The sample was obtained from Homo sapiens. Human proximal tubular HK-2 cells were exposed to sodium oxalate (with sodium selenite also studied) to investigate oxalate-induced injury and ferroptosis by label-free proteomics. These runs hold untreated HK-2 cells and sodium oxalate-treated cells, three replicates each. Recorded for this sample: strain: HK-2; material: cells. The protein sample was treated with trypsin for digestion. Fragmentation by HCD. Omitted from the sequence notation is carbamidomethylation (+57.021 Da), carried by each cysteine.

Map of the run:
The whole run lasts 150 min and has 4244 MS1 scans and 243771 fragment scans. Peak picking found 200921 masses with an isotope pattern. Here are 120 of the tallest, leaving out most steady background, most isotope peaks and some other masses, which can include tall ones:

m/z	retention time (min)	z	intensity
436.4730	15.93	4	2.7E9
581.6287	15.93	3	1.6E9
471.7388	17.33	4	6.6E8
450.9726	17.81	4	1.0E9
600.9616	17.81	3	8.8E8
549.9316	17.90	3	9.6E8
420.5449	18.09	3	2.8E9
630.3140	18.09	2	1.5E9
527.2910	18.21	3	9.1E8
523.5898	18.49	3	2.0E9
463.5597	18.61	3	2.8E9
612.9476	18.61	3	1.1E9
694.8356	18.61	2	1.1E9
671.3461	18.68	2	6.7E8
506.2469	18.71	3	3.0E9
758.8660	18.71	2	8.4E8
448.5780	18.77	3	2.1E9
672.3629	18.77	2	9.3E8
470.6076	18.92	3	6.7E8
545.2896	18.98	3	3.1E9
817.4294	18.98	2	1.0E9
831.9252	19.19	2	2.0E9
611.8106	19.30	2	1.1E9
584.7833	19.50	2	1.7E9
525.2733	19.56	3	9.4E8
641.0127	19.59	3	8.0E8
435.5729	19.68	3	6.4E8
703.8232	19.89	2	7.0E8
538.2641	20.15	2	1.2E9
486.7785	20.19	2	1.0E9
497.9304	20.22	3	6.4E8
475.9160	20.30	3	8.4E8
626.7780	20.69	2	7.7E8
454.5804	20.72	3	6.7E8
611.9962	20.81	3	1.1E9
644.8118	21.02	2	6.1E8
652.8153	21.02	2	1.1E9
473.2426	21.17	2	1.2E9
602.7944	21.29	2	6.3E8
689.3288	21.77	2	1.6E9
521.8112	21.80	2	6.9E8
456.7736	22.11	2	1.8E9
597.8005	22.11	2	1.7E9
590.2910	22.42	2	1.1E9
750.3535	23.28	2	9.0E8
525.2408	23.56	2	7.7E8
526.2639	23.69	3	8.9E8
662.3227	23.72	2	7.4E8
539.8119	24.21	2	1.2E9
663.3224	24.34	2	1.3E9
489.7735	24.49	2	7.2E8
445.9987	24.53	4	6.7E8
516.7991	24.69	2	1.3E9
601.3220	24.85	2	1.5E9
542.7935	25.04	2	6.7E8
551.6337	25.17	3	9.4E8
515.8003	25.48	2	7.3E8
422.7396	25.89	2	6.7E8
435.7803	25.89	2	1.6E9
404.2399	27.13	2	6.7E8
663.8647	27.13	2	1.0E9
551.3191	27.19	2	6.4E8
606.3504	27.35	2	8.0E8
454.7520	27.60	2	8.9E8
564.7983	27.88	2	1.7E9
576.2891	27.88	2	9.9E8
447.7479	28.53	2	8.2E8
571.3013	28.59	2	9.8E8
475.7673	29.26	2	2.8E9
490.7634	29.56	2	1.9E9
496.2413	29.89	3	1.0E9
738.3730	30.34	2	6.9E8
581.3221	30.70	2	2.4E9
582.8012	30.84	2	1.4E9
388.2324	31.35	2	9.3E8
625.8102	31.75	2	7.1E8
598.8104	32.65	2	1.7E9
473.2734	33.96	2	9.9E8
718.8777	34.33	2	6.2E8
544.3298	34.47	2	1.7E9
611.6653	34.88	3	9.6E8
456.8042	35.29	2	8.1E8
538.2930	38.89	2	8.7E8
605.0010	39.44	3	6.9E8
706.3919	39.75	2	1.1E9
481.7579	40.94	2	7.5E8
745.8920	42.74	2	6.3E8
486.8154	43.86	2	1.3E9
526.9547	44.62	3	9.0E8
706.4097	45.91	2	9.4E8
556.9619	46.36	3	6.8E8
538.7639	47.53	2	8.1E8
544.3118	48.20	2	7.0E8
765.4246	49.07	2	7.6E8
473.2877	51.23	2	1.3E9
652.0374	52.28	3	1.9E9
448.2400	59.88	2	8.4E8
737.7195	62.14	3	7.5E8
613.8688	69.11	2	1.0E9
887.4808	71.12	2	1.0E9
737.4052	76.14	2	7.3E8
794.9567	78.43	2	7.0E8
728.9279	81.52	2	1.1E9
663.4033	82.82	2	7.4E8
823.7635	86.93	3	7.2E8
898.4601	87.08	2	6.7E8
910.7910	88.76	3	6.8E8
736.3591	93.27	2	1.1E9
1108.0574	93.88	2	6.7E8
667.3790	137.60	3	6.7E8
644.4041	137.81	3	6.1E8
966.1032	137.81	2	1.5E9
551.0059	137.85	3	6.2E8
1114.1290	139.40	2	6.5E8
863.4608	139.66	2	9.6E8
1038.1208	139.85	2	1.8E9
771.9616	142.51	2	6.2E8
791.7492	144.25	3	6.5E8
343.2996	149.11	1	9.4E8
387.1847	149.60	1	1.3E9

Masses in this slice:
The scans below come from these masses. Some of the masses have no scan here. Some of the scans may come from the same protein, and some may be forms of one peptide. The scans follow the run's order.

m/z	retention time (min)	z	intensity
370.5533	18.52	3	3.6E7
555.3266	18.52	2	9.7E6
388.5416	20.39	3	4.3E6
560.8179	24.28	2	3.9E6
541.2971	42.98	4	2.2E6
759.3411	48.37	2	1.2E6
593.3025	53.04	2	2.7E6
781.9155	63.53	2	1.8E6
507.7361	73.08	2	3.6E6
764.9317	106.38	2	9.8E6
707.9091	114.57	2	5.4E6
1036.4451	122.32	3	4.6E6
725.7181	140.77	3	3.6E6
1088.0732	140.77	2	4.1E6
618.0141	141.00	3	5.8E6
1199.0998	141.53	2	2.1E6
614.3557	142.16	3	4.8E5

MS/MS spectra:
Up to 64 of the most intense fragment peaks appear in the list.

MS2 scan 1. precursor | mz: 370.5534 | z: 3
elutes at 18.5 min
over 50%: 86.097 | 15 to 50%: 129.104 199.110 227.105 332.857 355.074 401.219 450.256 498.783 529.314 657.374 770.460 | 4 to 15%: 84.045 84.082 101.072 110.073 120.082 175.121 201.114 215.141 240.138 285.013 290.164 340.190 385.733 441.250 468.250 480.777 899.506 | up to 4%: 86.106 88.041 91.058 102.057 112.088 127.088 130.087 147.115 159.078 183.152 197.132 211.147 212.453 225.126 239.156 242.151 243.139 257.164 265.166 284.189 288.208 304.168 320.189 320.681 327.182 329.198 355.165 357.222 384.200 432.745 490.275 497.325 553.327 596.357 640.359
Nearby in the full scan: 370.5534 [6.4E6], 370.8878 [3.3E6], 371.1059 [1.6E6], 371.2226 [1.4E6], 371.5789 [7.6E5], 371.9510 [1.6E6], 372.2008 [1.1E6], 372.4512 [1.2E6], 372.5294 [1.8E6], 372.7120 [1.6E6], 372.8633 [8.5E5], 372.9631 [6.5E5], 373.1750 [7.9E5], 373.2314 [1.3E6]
Matched peaks: 175.121 = y1 +R | 304.168 = y2 +E | 401.219 = y3 +P | 201.114 = y3^2+ | 529.314 = y4 +K | 657.374 = y5 +Q | 770.460 = y6 +I | 385.733 = y6^2+ | 899.506 = y7 +E | 450.256 = y7^2+ | 498.783 = y8^2+ +P | 332.857 = y8^3+ | 211.147 = b2 +LP | 340.190 = b3 +E | 320.189 = y5-18^2+ | 320.681 = y5-17^2+ | 441.250 = y7-18^2+ | 490.275 = y8-17^2+ | 183.152 = a2 | 199.110 = PE-28 internal | 227.105 = PE internal | 242.151 = IQ internal | 257.164 = QK internal | 468.250 = PEIQ internal | 84.045 = immonium E-18 | 84.082 = immonium K-17 | 86.097 = immonium L/I | 101.072 = immonium Q | 102.057 = immonium E | 112.088 = immonium R-17
Assignment: LPEIQKPER, probability 99%
From: Protein transport protein Sec61 subunit alpha isoform 1 (SEC61A1, P61619) (or a close relative)

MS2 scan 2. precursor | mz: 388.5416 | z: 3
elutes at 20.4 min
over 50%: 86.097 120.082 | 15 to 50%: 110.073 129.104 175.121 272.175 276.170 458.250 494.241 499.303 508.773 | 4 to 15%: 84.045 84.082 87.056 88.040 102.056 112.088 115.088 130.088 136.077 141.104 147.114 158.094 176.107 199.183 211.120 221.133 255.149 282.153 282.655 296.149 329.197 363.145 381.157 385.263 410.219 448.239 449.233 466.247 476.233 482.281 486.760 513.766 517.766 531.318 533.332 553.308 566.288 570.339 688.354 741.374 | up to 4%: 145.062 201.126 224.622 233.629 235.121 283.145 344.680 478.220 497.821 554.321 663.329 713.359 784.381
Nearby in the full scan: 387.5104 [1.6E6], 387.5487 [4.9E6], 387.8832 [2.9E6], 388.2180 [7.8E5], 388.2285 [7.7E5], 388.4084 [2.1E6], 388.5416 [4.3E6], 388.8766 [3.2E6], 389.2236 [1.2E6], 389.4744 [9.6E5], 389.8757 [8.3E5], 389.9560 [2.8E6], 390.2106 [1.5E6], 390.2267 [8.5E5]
Matched peaks: 175.121 = y1 +R | 276.170 = y2 +T | 296.149 = y4^2+ +WE | 688.354 = y5 +P | 344.680 = y5^2+ | 458.250 = y7^2+ +AR | 508.773 = y8^2+ +T | 158.094 = y1-17 | 221.133 = a2 | 329.197 = TAR internal | 84.045 = immonium E-18 | 102.056 = immonium E | 112.088 = immonium R-17 | 120.082 = immonium F
Assignment: FTARPWETR, probability 99%
From: NADH-ubiquinone oxidoreductase 75 kDa subunit, mitochondrial (NDUFS1, P28331)

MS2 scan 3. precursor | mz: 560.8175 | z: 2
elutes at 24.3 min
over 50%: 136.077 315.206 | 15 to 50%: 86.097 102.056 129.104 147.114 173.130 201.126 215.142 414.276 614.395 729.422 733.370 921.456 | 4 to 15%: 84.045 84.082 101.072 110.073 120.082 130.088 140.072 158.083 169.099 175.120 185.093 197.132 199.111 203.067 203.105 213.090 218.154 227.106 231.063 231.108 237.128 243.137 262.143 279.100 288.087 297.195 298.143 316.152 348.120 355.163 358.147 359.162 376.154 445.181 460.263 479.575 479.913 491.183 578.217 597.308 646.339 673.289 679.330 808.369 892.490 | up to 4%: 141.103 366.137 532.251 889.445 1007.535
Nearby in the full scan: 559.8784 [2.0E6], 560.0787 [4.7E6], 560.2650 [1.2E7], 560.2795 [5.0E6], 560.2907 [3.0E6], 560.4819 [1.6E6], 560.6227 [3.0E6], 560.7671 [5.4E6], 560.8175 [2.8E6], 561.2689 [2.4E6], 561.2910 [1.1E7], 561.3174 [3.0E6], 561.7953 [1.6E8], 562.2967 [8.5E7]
Matched peaks: 147.114 = y1 +K | 1007.535 = y9 | 201.126 = b2 +IS | 532.251 = b5 +TTE | 129.104 = y1-18 | 130.088 = y1-17 | 173.130 = a2 | 84.045 = immonium E-18 | 84.082 = immonium K-17 | 86.097 = immonium L/I | 102.056 = immonium E
Assignment: ISTTESIEIK, probability 30%
From: Cleavage and polyadenylation specificity factor subunit 2 (CPSF2, Q9P2I0), if the peptide is right

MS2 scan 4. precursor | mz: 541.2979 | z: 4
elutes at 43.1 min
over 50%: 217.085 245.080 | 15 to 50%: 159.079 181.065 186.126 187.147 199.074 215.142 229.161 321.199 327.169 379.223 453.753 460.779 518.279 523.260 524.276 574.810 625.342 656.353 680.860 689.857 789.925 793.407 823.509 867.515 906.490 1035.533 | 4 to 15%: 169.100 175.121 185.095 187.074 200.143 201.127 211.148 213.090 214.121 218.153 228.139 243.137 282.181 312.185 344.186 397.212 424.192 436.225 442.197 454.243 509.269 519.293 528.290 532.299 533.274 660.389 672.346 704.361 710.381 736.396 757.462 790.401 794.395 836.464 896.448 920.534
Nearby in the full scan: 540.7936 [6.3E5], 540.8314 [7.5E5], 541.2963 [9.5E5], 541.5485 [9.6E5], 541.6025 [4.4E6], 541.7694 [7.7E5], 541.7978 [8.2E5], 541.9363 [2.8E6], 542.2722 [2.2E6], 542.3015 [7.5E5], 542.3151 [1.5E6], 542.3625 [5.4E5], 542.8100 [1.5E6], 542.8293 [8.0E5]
Matched peaks: 175.121 = y1 +R | 793.407 = y6 | 397.212 = y6^2+ | 906.490 = y7 +I | 453.753 = y7^2+ | 1035.533 = y8 +E | 518.279 = y8^2+ | 574.810 = y9^2+ +I | 710.381 = y12^2+ +SAL | 215.142 = b2 +LT | 186.126 = y3-18^2+ | 509.269 = y8-18^2+ | 187.147 = a2
Assignment: LTDRQESALIEIMLCTIR, probability 45%
From: Cohesin subunit SA-2 (STAG2, Q8N3U4), if the peptide is right

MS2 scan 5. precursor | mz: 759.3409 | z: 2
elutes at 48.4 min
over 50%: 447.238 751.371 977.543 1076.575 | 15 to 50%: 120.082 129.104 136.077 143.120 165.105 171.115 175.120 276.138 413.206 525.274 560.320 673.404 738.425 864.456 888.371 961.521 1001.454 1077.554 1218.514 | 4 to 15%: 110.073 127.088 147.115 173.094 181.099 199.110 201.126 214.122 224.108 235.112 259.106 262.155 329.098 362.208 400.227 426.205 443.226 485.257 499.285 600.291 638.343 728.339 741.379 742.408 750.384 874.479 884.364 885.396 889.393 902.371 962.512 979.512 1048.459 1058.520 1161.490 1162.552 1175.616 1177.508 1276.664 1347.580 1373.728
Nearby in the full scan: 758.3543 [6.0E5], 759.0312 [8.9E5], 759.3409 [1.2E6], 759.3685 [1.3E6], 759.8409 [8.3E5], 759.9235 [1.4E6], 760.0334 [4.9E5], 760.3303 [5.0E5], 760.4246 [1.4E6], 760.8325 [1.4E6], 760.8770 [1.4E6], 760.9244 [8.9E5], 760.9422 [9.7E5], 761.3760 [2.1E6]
Matched peaks: 175.120 = y1 +R | 485.257 = y3 +FY | 600.291 = y4 +D | 728.339 = y5 +Q | 888.371 = y6 +C | 1001.454 = y7 +L | 1161.490 = y8 +C | 1218.514 = y9 +G | 1347.580 = y10 +E | 171.115 = b2 +GL | 143.120 = a2 | 120.082 = immonium F | 136.077 = immonium Y
Assignment: GLEGCLCQDFYR, probability 99%
From: Cleavage and polyadenylation specificity factor subunit 2 (CPSF2, Q9P2I0)

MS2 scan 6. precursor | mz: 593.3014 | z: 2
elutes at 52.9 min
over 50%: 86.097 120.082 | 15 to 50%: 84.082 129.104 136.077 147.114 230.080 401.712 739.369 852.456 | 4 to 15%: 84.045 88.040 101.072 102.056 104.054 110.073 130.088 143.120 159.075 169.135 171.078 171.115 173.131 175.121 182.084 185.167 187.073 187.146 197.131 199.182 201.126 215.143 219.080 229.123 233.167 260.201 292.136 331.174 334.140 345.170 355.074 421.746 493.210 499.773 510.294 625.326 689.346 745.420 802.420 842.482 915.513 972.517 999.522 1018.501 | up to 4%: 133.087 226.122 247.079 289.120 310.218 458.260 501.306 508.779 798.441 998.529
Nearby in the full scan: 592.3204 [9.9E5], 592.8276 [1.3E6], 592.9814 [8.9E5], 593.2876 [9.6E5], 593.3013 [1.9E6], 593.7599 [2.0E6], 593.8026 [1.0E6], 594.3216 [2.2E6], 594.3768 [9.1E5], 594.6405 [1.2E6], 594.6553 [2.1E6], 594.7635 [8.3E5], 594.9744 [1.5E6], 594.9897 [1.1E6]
Matched peaks: 147.114 = y1 +K | 260.201 = y2 +L | 510.294 = y4 +SY | 625.326 = y5 +D | 739.369 = y6 +N | 852.456 = y7 +L | 999.522 = y8 +F | 187.073 = b2 +DA | 334.140 = b3 +F | 129.104 = y1-18 | 130.088 = y1-17 | 88.040 = a1 | 159.075 = a2 | 230.080 = ND internal | 84.082 = immonium K-17 | 86.097 = immonium L/I | 120.082 = immonium F | 136.077 = immonium Y
Assignment: DAFLNDSYLK, probability 99%
From: Cohesin subunit SA-2 (STAG2, Q8N3U4) (or a close relative)

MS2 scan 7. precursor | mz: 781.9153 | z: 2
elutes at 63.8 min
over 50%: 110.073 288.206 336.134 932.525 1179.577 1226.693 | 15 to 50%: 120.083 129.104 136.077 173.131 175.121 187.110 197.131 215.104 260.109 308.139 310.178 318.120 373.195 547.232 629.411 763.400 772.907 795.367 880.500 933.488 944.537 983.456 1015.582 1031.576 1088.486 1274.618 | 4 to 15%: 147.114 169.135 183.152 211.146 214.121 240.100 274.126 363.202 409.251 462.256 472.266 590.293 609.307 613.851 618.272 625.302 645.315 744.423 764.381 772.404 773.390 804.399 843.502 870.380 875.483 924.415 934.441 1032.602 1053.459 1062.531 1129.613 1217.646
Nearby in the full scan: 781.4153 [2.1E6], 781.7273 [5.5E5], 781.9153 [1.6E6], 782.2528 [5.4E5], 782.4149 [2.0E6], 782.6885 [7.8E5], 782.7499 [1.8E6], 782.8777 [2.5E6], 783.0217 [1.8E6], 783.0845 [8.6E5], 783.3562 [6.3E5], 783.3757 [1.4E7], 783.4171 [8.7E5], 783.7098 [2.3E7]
Matched peaks: 175.121 = y1 +R | 363.202 = y3 +ST | 875.483 = y8 | 932.525 = y9 +G | 1031.576 = y10 +V | 1217.646 = y12 +DA | 215.104 = b2 +DV | 187.110 = a2 | 772.907 = precursor-18^2+ | 773.390 = precursor-17^2+
Assignment: DVMDAVGSNIVVSTR, probability 65%
From: NADH-ubiquinone oxidoreductase 75 kDa subunit, mitochondrial (NDUFS1, P28331), if the peptide is right

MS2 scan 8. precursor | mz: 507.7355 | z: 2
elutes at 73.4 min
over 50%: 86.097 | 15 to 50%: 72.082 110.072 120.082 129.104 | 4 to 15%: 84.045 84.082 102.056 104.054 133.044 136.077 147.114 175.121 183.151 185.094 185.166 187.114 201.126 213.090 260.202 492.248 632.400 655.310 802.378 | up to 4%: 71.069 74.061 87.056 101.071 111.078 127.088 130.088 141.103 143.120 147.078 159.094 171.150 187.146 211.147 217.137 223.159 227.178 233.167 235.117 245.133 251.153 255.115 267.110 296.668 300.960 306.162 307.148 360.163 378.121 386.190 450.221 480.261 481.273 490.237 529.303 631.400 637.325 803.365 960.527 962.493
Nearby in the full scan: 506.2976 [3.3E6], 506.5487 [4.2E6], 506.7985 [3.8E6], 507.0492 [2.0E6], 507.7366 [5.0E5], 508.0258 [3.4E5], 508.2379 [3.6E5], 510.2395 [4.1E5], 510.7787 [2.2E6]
Matched peaks: 175.121 = y1 +R | 306.162 = y2 +M | 492.248 = y3 +W | 655.310 = y4 +Y | 802.378 = y5 +F | 450.221 = y6^2+ +P | 213.090 = b2 +DP | 360.163 = b3 +F | 185.094 = a2 | 104.054 = immonium M | 120.082 = immonium F | 136.077 = immonium Y | 159.094 = immonium W
Assignment: DPFYWMR, probability 99%
From: Protein transport protein Sec61 subunit alpha isoform 1 (SEC61A1, P61619) (or a close relative)

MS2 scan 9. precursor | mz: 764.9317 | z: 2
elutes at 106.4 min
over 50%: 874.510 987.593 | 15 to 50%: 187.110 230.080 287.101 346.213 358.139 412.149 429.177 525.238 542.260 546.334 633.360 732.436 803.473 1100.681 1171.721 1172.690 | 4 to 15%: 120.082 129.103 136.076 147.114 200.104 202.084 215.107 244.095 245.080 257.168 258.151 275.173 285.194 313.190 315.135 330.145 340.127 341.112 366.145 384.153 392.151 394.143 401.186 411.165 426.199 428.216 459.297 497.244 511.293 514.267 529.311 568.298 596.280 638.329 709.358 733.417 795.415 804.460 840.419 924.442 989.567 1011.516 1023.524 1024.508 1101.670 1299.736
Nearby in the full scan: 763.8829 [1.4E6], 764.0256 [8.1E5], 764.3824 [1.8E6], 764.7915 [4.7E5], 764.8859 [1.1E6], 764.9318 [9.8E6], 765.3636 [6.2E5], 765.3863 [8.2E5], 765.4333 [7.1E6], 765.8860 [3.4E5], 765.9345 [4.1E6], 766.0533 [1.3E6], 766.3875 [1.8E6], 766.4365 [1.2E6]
Matched peaks: 147.114 = y1 +K | 275.173 = y2 +Q | 346.213 = y3 +A | 459.297 = y4 +I | 546.334 = y5 +S | 633.360 = y6 +S | 732.436 = y7 +V | 803.473 = y8 +A | 874.510 = y9 +A | 987.593 = y10 +L | 1100.681 = y11 +I | 1171.721 = y12 +A | 230.080 = b2 +ND | 287.101 = b3 +G | 358.139 = b4 +A | 429.177 = b5 +A | 542.260 = b6 +I | 129.103 = y1-18 | 258.151 = y2-17 | 340.127 = b4-18 | 341.112 = b4-17 | 411.165 = b5-18 | 412.149 = b5-17 | 525.238 = b6-17 | 638.329 = b7-17 | 709.358 = b8-17 | 202.084 = a2 | 330.145 = a4 | 514.267 = a6 | 187.110 = VS internal | 200.104 = AQ internal | 244.095 = DGA internal | 313.190 = IAQ internal | 315.135 = DGAA internal
Assignment: NDGAAILAAVSSIAQK, probability 99%
From: NADH-ubiquinone oxidoreductase 75 kDa subunit, mitochondrial (NDUFS1, P28331)

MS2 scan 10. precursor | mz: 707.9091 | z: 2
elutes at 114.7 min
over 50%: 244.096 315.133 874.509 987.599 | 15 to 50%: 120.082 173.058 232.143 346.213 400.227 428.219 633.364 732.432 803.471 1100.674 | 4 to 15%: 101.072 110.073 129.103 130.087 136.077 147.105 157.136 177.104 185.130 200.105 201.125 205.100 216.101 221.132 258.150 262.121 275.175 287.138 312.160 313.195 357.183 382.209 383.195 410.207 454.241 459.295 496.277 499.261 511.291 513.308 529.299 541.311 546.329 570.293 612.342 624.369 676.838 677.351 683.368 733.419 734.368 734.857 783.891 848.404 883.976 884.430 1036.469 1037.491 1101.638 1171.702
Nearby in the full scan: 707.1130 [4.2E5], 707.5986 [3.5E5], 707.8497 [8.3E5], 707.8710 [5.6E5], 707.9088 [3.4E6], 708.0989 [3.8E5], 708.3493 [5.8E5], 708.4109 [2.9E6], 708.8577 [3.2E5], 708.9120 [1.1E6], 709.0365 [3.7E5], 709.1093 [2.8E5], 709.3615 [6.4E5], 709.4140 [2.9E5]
Relative to scan 9, the neutral mass is about 114.05 Da lighter. Recurring here: scan 9's y4, y5, y6, y7, y8, y9, y10 and y11. Shifted by that mass: that scan's b3 to 173.058 (b2 here), b4 to 244.096 (b3 here), b5 to 315.133 (b4 here), b6 to 428.219 (b5 here).
Matched peaks: 275.175 = y2 +QK | 346.213 = y3 +A | 459.295 = y4 +I | 546.329 = y5 +S | 633.364 = y6 +S | 732.432 = y7 +V | 803.471 = y8 +A | 874.509 = y9 +A | 987.599 = y10 +L | 1100.674 = y11 +I | 173.058 = b2 +DG | 244.096 = b3 +A | 315.133 = b4 +A | 428.219 = b5 +I | 612.342 = b7 +LA | 129.103 = y1-18 | 130.087 = y1-17 | 258.150 = y2-17 | 529.299 = y5-17 | 410.207 = b5-18 | 216.101 = a3 | 287.138 = a4 | 400.227 = a5 | 157.136 = AI-28 internal | 185.130 = AI internal | 200.105 = AQ internal | 201.125 = SI internal | 101.072 = immonium Q
Assignment: DGAAILAAVSSIAQK, probability 99%
From: NADH-ubiquinone oxidoreductase 75 kDa subunit, mitochondrial (NDUFS1, P28331)

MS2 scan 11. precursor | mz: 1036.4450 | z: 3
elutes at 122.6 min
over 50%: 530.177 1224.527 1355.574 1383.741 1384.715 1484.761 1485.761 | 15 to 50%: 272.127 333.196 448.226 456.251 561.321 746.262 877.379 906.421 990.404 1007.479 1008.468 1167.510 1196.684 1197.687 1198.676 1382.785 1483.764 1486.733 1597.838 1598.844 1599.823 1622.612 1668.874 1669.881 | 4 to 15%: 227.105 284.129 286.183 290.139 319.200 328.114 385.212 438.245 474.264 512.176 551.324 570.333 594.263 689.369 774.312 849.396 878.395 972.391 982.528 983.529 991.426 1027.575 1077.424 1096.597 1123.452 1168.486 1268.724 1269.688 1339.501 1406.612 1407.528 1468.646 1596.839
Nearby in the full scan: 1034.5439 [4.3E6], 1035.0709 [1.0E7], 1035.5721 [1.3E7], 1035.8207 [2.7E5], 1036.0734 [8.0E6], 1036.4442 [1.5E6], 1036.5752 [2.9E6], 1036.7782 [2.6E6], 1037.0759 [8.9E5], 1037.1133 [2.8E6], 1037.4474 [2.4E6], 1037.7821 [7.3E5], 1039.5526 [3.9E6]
Matched peaks: -
Assignment: unidentified

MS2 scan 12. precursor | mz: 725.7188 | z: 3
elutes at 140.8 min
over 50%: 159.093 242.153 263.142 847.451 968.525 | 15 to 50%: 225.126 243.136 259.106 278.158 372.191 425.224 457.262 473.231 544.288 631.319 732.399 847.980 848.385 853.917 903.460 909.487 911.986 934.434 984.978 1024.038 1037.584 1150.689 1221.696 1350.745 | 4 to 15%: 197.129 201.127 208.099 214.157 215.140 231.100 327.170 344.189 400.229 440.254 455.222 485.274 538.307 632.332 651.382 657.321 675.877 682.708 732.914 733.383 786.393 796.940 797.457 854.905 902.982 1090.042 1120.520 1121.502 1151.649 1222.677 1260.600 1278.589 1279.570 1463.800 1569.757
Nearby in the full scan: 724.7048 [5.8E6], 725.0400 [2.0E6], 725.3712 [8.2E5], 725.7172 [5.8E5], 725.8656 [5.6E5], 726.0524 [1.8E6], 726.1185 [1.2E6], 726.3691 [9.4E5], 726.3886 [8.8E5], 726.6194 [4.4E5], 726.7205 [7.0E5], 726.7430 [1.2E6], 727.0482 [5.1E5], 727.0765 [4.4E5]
Matched peaks: 400.229 = y4 | 457.262 = y5 +G | 544.288 = y6 +S | 631.319 = y7 +S | 934.434 = y10 +SDT | 1120.520 = y11 +W | 1278.589 = y13 +GT | 259.106 = b3 +SGN | 372.191 = b4 +L | 485.274 = b5 +L | 1037.584 = b11-18 | 159.093 = immonium W
Assignment: SGNLLVSLLGTWSDTSSGGPAR, probability 90%
From: Protein transport protein Sec61 subunit alpha isoform 1 (SEC61A1, P61619)

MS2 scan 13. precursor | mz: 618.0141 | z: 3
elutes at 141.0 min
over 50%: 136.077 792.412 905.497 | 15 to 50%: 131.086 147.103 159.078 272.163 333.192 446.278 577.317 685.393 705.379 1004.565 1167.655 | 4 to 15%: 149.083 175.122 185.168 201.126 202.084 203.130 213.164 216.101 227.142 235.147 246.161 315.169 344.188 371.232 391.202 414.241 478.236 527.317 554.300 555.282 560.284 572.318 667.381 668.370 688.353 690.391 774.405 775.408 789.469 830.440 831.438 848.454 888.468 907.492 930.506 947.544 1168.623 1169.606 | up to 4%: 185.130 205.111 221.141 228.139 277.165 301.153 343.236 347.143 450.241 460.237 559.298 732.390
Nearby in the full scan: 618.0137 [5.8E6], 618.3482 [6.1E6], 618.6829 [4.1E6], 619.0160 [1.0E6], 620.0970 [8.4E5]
Matched peaks: 175.122 = y1 +R | 246.161 = y2 +A | 333.192 = y3 +S | 446.278 = y4 +L | 577.317 = y5 +M | 705.379 = y6 +Q | 792.412 = y7 +S | 905.497 = y8 +I | 1004.565 = y9 +V | 159.078 = b2 +SA | 272.163 = b3 +L | 371.232 = b4 +V | 685.393 = b7 +SNL | 848.454 = b8 +Y | 688.353 = y6-17 | 344.188 = y6-18^2+ | 774.405 = y7-18 | 888.468 = y8-17 | 732.390 = y13-18^2+ | 554.300 = b6-18 | 555.282 = b6-17 | 667.381 = b7-18 | 668.370 = b7-17 | 830.440 = b8-18 | 831.438 = b8-17 | 930.506 = b9-17 | 343.236 = a4 | 185.130 = AL internal | 185.168 = LV-28 internal | 201.126 = IS internal | 202.084 = SN internal | 213.164 = LV internal | 216.101 = SQ internal | 301.153 = VSN internal | 315.169 = SNL internal | 347.143 = SQM internal | 391.202 = NLY internal | 414.241 = LVSN internal | 478.236 = SNLY internal | 136.077 = immonium Y
Assignment: SALVSNLYVISQMLSAR, probability 99%
From: Protein transport protein Sec61 subunit alpha isoform 1 (SEC61A1, P61619)

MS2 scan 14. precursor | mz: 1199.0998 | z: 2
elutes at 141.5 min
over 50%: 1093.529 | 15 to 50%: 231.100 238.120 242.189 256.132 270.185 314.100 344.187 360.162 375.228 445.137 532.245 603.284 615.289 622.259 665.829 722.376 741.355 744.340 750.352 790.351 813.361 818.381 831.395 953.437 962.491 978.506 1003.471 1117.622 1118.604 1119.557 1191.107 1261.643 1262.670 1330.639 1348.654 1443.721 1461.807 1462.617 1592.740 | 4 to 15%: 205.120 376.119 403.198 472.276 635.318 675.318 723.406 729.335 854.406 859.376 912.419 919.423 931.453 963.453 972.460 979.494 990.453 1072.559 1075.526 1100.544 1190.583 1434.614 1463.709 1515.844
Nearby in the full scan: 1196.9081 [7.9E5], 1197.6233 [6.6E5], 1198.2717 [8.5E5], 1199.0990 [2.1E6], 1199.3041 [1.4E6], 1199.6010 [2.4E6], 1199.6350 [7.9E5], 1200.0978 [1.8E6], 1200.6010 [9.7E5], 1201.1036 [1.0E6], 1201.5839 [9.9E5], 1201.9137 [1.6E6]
Matched peaks: 205.120 = y2 +VS | 375.228 = y4 +LG | 231.100 = b2 +TE | 344.187 = b3 +L | 472.276 = b4 +K | 978.506 = b8 | 1093.529 = b9 +D | 1190.583 = b10 +P | 1348.654 = b12 +AS | 854.406 = b15^2+ +IMD | 1075.526 = b9-18 | 1330.639 = b12-18 | 665.829 = b12-18^2+ | 1443.721 = b13-18 | 953.437 = b17-18^2+ | 1003.471 = b18-17^2+ | 238.120 = PAS-18 internal | 256.132 = PAS internal | 270.185 = VLG internal | 360.162 = IMD internal | 376.119 = MDE internal | 615.289 = PASIMD internal | 622.259 = PDFFD internal
Assignment: TELKPDFFDPASIMDESVLGVS, probability 99%
From: Cohesin subunit SA-2 (STAG2, Q8N3U4)

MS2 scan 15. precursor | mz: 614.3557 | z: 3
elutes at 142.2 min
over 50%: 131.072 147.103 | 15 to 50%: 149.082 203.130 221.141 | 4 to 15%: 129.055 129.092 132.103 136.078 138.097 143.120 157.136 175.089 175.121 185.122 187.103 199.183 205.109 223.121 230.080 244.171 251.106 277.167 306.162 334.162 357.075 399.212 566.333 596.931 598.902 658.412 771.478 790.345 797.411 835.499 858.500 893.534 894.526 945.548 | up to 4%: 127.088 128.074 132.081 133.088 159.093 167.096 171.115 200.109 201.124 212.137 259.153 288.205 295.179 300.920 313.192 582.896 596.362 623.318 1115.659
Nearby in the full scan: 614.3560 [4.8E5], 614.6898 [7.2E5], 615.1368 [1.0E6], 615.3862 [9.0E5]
Matched peaks: 175.121 = y1 +R | 288.205 = y2 +I | 658.412 = y5 +AQK(carb) | 771.478 = y6 +I | 858.500 = y7 +S | 945.548 = y8 +S | 1115.659 = y10 +AV | 230.080 = b2 +ND | 797.411 = b9
Assignment: NDGAAILAAVSSIAQK(carb)IR, probability 40%
From: NADH-ubiquinone oxidoreductase 75 kDa subunit, mitochondrial (NDUFS1, P28331), if the peptide is right

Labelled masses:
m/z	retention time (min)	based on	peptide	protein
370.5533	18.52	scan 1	LPEIQKPER	SEC61A1 (or a close relative)
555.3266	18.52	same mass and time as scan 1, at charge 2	LPEIQKPER	SEC61A1 (or a close relative)
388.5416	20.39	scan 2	FTARPWETR	NDUFS1
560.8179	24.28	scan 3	ISTTESIEIK (only a guess)	CPSF2, if the peptide is right
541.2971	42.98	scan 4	LTDRQESALIEIMLCTIR (only a guess)	STAG2, if the peptide is right
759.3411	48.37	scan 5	GLEGCLCQDFYR	CPSF2
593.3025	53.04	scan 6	DAFLNDSYLK	STAG2 (or a close relative)
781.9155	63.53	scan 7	DVMDAVGSNIVVSTR (uncertain)	NDUFS1, if the peptide is right
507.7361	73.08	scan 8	DPFYWMR	SEC61A1 (or a close relative)
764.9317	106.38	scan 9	NDGAAILAAVSSIAQK	NDUFS1
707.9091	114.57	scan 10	DGAAILAAVSSIAQK	NDUFS1
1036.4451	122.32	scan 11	unlabelled	-
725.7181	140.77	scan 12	SGNLLVSLLGTWSDTSSGGPAR	SEC61A1
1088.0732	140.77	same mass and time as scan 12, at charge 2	SGNLLVSLLGTWSDTSSGGPAR	SEC61A1
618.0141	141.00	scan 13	SALVSNLYVISQMLSAR	SEC61A1
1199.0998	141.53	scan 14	TELKPDFFDPASIMDESVLGVS	STAG2
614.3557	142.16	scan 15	NDGAAILAAVSSIAQK(carb)IR (only a guess)	NDUFS1, if the peptide is right

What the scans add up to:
- Scans 1, 8, 12 and 13: 4 peptides of Protein transport protein Sec61 subunit alpha isoform 1 (SEC61A1, P61619). These scans cover residues 16-24, 60-66, 295-311 and 313-334 of its 476 residues. 2 of the peptides could also come from a close relative.
- Scans 2, 9 and 10: 3 peptides of NADH-ubiquinone oxidoreductase 75 kDa subunit, mitochondrial (NDUFS1, P28331). These scans cover residues 238-246 and 484-499 of its 727 residues. Scans 7 and 15 may belong here too.
- Scans 6 and 14: 2 peptides of Cohesin subunit SA-2 (STAG2, Q8N3U4). These scans cover residues 321-330 and 1208-1229 of its 1231 residues. 1 of the peptides could also come from a close relative. Scan 4 may belong here too.